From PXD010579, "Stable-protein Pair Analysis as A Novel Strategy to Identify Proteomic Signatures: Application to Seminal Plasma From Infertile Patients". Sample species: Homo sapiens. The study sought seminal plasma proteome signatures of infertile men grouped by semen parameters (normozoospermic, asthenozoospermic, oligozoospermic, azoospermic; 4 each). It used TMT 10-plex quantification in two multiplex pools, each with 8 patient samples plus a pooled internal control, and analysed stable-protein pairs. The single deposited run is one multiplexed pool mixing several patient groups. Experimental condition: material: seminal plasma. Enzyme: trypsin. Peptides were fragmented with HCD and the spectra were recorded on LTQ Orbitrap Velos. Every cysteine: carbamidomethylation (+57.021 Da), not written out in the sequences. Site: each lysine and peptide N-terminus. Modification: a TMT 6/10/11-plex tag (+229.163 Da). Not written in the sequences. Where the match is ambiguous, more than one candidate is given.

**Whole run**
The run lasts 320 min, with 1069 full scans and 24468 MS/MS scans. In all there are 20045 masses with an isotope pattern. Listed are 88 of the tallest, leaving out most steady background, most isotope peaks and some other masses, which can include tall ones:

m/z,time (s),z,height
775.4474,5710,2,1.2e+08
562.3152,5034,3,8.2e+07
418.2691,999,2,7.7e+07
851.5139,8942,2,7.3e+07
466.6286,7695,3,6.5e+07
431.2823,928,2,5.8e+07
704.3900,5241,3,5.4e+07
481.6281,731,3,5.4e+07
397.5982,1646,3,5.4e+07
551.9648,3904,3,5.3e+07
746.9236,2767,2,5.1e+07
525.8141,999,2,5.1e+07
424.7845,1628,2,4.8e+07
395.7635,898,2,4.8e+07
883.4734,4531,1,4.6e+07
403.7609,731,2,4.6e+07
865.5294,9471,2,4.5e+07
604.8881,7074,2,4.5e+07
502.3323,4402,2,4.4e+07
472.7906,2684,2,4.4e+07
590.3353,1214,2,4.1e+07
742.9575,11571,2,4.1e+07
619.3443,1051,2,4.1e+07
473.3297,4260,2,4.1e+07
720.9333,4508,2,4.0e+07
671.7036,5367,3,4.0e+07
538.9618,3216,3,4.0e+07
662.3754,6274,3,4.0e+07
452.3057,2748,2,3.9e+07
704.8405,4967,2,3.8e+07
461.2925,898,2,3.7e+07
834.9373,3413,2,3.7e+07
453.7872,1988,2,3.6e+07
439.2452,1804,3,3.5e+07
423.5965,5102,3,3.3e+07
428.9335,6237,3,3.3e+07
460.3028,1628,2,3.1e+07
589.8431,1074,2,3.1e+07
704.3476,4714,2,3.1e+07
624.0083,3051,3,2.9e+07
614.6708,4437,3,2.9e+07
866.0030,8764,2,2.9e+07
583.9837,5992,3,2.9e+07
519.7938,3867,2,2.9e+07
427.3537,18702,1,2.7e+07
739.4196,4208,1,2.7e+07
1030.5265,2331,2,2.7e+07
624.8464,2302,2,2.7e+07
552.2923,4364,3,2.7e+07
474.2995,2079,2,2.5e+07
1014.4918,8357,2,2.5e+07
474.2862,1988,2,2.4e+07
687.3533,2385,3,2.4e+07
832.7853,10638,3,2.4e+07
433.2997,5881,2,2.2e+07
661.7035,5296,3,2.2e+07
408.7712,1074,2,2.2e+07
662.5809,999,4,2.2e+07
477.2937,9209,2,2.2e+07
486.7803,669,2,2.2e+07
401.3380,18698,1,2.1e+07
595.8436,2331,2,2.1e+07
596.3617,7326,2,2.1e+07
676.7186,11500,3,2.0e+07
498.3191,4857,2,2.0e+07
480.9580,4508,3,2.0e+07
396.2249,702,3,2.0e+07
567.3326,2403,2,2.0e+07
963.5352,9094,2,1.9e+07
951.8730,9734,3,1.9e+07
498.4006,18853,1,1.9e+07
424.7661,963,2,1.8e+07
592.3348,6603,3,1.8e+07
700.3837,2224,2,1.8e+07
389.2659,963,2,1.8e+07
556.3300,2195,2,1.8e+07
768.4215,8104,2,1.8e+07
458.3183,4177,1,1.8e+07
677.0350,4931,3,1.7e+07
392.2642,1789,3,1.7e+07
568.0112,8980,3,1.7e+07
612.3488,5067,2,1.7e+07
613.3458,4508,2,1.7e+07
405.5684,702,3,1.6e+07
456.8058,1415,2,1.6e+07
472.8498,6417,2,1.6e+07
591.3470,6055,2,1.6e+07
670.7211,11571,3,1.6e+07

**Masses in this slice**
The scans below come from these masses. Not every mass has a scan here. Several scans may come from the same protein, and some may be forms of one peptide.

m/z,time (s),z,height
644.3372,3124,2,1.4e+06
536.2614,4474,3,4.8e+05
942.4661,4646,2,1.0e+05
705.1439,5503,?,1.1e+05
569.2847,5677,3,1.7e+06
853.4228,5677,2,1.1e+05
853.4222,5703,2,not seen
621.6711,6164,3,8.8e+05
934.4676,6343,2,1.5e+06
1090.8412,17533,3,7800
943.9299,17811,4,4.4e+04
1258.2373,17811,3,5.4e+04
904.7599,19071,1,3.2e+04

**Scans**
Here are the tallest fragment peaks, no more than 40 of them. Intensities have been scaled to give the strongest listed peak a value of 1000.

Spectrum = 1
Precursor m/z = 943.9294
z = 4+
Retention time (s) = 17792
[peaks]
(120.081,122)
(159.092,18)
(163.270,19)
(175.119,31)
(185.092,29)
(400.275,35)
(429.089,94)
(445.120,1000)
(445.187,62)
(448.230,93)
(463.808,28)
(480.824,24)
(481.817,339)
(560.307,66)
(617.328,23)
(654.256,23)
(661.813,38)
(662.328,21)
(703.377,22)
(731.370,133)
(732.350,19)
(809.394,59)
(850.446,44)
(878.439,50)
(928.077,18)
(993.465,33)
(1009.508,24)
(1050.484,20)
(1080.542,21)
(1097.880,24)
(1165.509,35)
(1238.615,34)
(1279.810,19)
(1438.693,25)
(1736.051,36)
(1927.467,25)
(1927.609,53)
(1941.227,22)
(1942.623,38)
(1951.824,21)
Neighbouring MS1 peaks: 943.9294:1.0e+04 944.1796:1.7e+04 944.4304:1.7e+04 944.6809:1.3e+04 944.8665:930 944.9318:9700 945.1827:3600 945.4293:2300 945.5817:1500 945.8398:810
Candidate: GLCGNFN(+0.98)GDTTDDFTTSMGIAEGTASLFVDSWR (prob. 0.99)
Annotated peaks: 175.119: y1+ | 448.230: y3+ | 662.328: y5+ | 809.394: y6+ | 1009.508: y8+ | 1080.542: y9+ | 1238.615: y11+ | 1438.693: y13+ | 400.275: b2+ | 560.307: b3+ | 617.328: b4+ | 731.370: b5+ | 878.439: b6+ | 993.465: b7+ | 1050.484: b8+ | 1165.509: b9+ | 703.377: a5+ | 850.446: a6+ | 445.187: LCGN internal | 120.081: imm. F | 159.092: imm. W

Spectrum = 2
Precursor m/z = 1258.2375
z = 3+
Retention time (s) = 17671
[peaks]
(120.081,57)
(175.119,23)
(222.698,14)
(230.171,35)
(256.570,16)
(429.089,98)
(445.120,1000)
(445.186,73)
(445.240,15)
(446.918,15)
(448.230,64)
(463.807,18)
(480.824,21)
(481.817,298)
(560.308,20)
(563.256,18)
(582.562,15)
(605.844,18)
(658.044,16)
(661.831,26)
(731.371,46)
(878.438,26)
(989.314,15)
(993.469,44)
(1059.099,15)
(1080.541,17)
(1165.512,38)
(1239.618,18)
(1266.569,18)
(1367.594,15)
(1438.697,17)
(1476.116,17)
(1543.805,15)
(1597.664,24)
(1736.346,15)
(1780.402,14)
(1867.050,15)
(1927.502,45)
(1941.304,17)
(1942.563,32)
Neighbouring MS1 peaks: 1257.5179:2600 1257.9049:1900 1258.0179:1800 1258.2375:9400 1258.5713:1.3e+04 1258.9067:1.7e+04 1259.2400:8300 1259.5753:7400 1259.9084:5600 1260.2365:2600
Same neutral mass as scan 1, in a different charge state, but 2 min earlier. Recurring here: that scan's b5+, b6+, b7+, b9+, y1+, y3+, y9+ and y13+.
Candidate: GLCGNFN(+0.98)GDTTDDFTTSMGIAEGTASLFVDSWR (prob. 0.90)
Annotated peaks: 175.119: y1+ | 448.230: y3+ | 563.256: y4+ | 1080.541: y9+ | 1438.697: y13+ | 560.308: b3+ | 731.371: b5+ | 878.438: b6+ | 993.469: b7+ | 1165.512: b9+ | 1266.569: b10+ | 1367.594: b11+ | 1597.664: b13+ | 120.081: imm. F | 230.171: intact tag

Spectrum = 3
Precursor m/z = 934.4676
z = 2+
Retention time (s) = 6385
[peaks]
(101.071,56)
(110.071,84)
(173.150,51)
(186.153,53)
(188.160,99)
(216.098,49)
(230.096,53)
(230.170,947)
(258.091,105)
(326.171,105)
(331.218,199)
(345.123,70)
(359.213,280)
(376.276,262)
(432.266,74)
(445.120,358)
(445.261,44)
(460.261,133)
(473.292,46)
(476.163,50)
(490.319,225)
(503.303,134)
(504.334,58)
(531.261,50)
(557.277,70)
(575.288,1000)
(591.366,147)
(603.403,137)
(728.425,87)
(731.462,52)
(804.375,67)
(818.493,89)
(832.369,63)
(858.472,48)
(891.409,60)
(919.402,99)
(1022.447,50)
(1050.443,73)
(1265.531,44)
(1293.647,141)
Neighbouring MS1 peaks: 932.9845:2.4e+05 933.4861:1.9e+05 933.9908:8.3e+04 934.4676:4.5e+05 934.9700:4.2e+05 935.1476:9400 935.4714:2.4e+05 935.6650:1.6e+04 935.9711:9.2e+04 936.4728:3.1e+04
Candidate: ETDPCSMSQLNK (prob. 0.99)
Annotated peaks: 376.276: y1+ | 490.319: y2+ | 603.403: y3+ | 731.462: y4+ | 818.493: y5+ | 1293.647: y9+ | 359.213: b1+ | 460.261: b2+ | 575.288: b3+ | 832.369: b5+ | 919.402: b6+ | 1050.443: b7+ | 1265.531: b9+ | 473.292: y2-NH3+ | 557.277: b3-H2O+ | 331.218: a1+ | 432.266: a2+ | 804.375: a5+ | 891.409: a6+ | 1022.447: a7+ | 216.098: SQ internal | 230.096: PC-CO internal | 258.091: PC internal | 345.123: PCS internal | 476.163: PCSM internal | 101.071: imm. Q | 230.170: intact tag

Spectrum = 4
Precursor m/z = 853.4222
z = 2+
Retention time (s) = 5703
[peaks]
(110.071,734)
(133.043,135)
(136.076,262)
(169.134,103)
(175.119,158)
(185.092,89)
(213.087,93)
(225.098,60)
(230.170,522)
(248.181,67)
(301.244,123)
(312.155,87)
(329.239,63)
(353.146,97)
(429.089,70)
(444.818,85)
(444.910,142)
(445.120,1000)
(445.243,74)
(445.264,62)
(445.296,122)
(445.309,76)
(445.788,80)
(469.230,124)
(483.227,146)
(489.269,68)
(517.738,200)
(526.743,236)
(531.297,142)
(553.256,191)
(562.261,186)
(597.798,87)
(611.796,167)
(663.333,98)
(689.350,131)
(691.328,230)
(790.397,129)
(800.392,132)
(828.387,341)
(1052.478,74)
Candidate: VCAETHCSMLLR (prob. 0.90)
Annotated peaks: 175.119: y1+ | 329.239: b1+ | 489.269: b2+ | 689.350: b4+ | 790.397: b5+ | 301.244: a1+ | 110.071: imm. H | 133.043: imm. C(cam) | 230.170: intact tag

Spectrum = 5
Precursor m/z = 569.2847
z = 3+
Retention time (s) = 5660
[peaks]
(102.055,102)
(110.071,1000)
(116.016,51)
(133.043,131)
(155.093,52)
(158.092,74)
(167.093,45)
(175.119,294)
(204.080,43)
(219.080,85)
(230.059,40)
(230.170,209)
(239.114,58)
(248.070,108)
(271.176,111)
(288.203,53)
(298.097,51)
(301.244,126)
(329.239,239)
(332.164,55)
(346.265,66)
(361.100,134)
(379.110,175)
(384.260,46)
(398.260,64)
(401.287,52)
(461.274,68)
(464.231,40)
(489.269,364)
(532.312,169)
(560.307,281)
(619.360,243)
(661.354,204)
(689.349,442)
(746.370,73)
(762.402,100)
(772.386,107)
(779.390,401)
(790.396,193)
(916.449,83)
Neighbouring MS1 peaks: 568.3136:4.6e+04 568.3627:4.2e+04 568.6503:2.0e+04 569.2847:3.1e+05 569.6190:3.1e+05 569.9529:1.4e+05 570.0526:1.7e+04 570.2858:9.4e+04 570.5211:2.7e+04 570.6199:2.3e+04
Same neutral mass as scan 4, at another charge. Shared peaks include that scan's b1+, b2+, b4+, b5+ and y1+.
Candidate: VCAETHCSMLLR (prob. 0.99)
Annotated peaks: 175.119: y1+ | 288.203: y2+ | 401.287: y3+ | 619.360: y5+ | 779.390: y6+ | 916.449: y7+ | 329.239: b1+ | 489.269: b2+ | 560.307: b3+ | 689.349: b4+ | 790.396: b5+ | 464.231: b6++ | 158.092: y1-NH3+ | 271.176: y2-NH3+ | 384.260: y3-NH3+ | 772.386: b5-H2O+ | 301.244: a1+ | 461.274: a2+ | 532.312: a3+ | 661.354: a4+ | 762.402: a5+ | 219.080: SM internal | 230.059: CS-H2O internal | 239.114: TH internal | 248.070: CS internal | 298.097: HC internal | 332.164: SML internal | 361.100: CSM-H2O internal | 379.110: CSM internal | 102.055: imm. E | 110.071: imm. H | 133.043: imm. C(cam) | 230.170: intact tag

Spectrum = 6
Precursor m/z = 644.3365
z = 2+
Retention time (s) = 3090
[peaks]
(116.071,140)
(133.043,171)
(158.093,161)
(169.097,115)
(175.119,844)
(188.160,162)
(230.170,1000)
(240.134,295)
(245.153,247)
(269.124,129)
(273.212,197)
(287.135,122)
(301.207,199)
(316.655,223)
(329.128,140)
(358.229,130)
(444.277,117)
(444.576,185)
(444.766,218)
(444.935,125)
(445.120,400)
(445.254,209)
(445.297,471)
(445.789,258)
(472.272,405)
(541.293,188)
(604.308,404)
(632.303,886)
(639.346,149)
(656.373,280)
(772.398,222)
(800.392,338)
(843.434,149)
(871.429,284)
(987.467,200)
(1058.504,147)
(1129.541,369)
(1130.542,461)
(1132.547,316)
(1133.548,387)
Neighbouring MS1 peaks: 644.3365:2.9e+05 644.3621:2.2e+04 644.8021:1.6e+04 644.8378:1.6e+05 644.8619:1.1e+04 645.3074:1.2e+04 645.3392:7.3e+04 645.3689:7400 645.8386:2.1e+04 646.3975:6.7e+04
Candidate: AGNCPAALER (prob. 0.99)
Annotated peaks: 175.119: y1+ | 656.373: y6+ | 987.467: y9+ | 301.207: b1+ | 358.229: b2+ | 472.272: b3+ | 632.303: b4+ | 800.392: b6+ | 871.429: b7+ | 158.093: y1-NH3+ | 287.135: y2-NH3+ | 639.346: y6-NH3+ | 273.212: a1+ | 444.277: a3+ | 604.308: a4+ | 772.398: a6+ | 843.434: a7+ | 240.134: PAA internal | 329.128: CPA internal | 133.043: imm. C(cam) | 230.170: intact tag

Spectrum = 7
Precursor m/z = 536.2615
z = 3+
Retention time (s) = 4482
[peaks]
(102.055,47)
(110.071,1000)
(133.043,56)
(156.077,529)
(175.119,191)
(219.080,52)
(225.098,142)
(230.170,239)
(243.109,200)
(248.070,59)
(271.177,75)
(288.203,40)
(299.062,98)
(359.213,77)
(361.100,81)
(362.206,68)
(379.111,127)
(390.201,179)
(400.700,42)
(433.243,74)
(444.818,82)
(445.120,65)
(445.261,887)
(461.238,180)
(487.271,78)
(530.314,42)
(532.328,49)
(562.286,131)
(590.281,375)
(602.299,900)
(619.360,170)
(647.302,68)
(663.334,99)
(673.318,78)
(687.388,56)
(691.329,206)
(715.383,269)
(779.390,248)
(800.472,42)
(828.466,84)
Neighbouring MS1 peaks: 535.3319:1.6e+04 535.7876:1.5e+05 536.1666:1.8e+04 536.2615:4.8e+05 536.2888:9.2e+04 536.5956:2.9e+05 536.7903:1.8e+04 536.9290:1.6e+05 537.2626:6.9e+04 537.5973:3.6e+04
Against scan 4, the neutral mass is about 99.07 Da lighter. Recurring here: that scan's y1+. Shifted by that mass: scan 4's b2+ to 390.201 (b1+ here), b4+ to 590.281 (b3+ here), b5+ to 691.329 (b4+ here).
Candidate: CAETHCSMLLR (prob. 0.99)
Annotated peaks: 175.119: y1+ | 288.203: y2+ | 532.328: y4+ | 619.360: y5+ | 779.390: y6+ | 390.201: b1+ | 461.238: b2+ | 590.281: b3+ | 691.329: b4+ | 271.177: y2-NH3+ | 673.318: b4-H2O+ | 362.206: a1+ | 433.243: a2+ | 562.286: a3+ | 663.334: a4+ | 219.080: SM internal | 248.070: CS internal | 361.100: CSM-H2O internal | 379.111: CSM internal | 102.055: imm. E | 110.071: imm. H | 133.043: imm. C(cam) | 230.170: intact tag

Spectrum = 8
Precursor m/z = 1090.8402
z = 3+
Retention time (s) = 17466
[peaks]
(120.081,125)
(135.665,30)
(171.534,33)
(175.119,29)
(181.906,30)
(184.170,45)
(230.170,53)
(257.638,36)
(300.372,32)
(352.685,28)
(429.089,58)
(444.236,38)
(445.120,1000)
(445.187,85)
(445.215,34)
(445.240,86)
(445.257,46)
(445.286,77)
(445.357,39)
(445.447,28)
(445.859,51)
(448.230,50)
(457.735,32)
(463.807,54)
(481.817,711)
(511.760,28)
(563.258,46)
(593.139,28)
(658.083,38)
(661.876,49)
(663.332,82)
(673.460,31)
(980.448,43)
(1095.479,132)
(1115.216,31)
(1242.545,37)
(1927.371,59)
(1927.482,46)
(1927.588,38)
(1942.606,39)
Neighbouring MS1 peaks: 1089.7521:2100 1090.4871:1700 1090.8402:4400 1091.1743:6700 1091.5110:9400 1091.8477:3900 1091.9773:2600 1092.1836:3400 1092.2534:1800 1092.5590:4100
Against scan 1, the neutral mass is about 502.19 Da lighter. Recurring here: that scan's y1+ and y3+. Moved by the same mass: scan 1's b9+ to 663.332 (b4+ here).
Candidate: FNGDTTDDFTTSMGIAEGTASLFVDSWR (prob. 0.90)
Annotated peaks: 175.119: y1+ | 448.230: y3+ | 563.258: y4+ | 663.332: b4+ | 980.448: b7+ | 1095.479: b8+ | 1242.545: b9+ | 120.081: imm. F | 230.170: intact tag

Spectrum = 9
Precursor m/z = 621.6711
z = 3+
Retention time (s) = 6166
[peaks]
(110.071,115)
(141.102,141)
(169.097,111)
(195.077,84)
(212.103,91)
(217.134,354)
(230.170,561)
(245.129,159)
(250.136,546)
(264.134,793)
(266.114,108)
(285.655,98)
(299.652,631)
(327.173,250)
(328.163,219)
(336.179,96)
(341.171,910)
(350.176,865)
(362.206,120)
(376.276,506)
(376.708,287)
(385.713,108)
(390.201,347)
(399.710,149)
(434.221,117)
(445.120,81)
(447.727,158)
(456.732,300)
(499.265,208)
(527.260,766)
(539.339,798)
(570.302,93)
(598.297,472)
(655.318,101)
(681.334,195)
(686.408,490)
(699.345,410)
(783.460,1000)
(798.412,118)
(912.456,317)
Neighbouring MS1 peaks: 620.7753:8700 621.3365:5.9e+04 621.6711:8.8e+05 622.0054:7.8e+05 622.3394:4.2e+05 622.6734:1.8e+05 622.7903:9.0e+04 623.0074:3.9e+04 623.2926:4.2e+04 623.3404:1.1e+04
Candidate: CHATVNPAPFYK (prob. 0.99)
Annotated peaks: 376.276: y1+ | 539.339: y2+ | 686.408: y3+ | 783.460: y4+ | 390.201: b1+ | 527.260: b2+ | 264.134: b2++ | 598.297: b3+ | 299.652: b3++ | 699.345: b4+ | 350.176: b4++ | 798.412: b5+ | 399.710: b5++ | 912.456: b6+ | 456.732: b6++ | 681.334: b4-H2O+ | 341.171: b4-H2O++ | 447.727: b6-H2O++ | 362.206: a1+ | 499.265: a2+ | 570.302: a3+ | 141.102: PA-CO internal | 169.097: PA internal | 212.103: NP internal | 217.134: PF-CO internal | 245.129: PF internal | 110.071: imm. H | 230.170: intact tag

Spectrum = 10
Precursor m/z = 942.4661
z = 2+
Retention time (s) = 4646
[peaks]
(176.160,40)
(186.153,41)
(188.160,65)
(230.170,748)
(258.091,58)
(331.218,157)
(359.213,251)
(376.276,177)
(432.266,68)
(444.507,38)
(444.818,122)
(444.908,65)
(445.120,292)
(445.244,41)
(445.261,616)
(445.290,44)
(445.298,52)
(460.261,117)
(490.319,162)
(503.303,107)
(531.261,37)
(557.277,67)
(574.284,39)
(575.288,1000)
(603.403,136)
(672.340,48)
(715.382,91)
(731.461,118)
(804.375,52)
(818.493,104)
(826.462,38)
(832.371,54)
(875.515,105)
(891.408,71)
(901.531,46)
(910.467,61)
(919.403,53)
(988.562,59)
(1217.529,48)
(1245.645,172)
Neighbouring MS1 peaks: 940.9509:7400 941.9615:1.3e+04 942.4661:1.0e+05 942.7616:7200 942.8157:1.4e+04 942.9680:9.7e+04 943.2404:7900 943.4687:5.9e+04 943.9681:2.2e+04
Against scan 3, this peptide measures about 16.00 Da heavier. Recurring here: scan 3's b3+, b5+, b6+, y1+, y2+, y3+, y4+ and y5+.
Candidate: ETDPCSM(+15.99)SQLNK (prob. 0.99)
Annotated peaks: 376.276: y1+ | 490.319: y2+ | 603.403: y3+ | 731.461: y4+ | 818.493: y5+ | 359.213: b1+ | 460.261: b2+ | 575.288: b3+ | 672.340: b4+ | 832.371: b5+ | 919.403: b6+ | 901.531: y6-CH4SO+ | 988.562: y7-CH4SO+ | 1245.645: y9-CH4SO+ | 557.277: b3-H2O+ | 1217.529: b9-CH4SO+ | 331.218: a1+ | 432.266: a2+ | 804.375: a5+ | 891.408: a6+ | 910.467: prec-CH4SO++ | 258.091: PC internal | 230.170: intact tag

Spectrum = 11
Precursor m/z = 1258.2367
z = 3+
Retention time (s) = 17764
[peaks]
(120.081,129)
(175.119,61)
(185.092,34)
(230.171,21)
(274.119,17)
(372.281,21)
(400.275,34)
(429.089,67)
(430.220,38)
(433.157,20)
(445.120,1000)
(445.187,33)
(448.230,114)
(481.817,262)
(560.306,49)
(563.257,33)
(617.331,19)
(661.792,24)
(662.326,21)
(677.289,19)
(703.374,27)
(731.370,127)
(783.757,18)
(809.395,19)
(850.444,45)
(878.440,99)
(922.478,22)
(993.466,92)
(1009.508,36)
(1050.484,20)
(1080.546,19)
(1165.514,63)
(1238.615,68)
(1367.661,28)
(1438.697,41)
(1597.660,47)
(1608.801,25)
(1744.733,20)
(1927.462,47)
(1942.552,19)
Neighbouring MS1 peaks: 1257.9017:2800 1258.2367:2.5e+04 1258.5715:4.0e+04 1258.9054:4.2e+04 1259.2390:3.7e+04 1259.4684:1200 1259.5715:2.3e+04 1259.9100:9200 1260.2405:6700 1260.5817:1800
Same neutral mass as scan 1, in a different charge state and at about the same time. Recurring here: that scan's y1+, y3+, y5+, y6+, y8+, y9+, y11+ and y13+.
Candidate: GLCGNFN(+0.98)GDTTDDFTTSMGIAEGTASLFVDSWR (prob. 0.99)
Annotated peaks: 175.119: y1+ | 448.230: y3+ | 563.257: y4+ | 662.326: y5+ | 809.395: y6+ | 922.478: y7+ | 1009.508: y8+ | 1080.546: y9+ | 1238.615: y11+ | 1367.661: y12+ | 1438.697: y13+ | 1608.801: y15+ | 400.275: b2+ | 560.306: b3+ | 617.331: b4+ | 731.370: b5+ | 878.440: b6+ | 993.466: b7+ | 1050.484: b8+ | 1165.514: b9+ | 1597.660: b13+ | 1744.733: b14+ | 430.220: y3-H2O+ | 372.281: a2+ | 703.374: a5+ | 850.444: a6+ | 274.119: SW internal | 433.157: DTTD internal | 445.187: LCGN internal | 120.081: imm. F | 230.171: intact tag

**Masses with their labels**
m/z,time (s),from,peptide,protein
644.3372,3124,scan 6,AGNCPAALER,MUC6
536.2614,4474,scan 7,CAETHCSMLLR,MUC6
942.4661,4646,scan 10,ETDPCSM(+15.99)SQLNK,MUC6
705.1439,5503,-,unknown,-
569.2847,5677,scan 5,VCAETHCSMLLR,MUC6
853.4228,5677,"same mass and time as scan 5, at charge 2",VCAETHCSMLLR,MUC6
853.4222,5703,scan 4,VCAETHCSMLLR,MUC6
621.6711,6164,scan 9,CHATVNPAPFYK,MUC6
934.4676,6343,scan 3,ETDPCSMSQLNK,MUC6
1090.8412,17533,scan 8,FNGDTTDDFTTSMGIAEGTASLFVDSWR,MUC6
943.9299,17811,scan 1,GLCGNFN(+0.98)GDTTDDFTTSMGIAEGTASLFVDSWR,MUC6
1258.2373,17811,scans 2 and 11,GLCGNFN(+0.98)GDTTDDFTTSMGIAEGTASLFVDSWR,MUC6
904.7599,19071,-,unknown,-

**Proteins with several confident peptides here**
- Scans 1, 2, 3, 4, 5, 6, 7, 8, 9, 10 and 11: 7 peptides of Mucin-6 (MUC6, Q6W4X9). These scans cover residues 531-597 and 605-616 of its 2439 residues.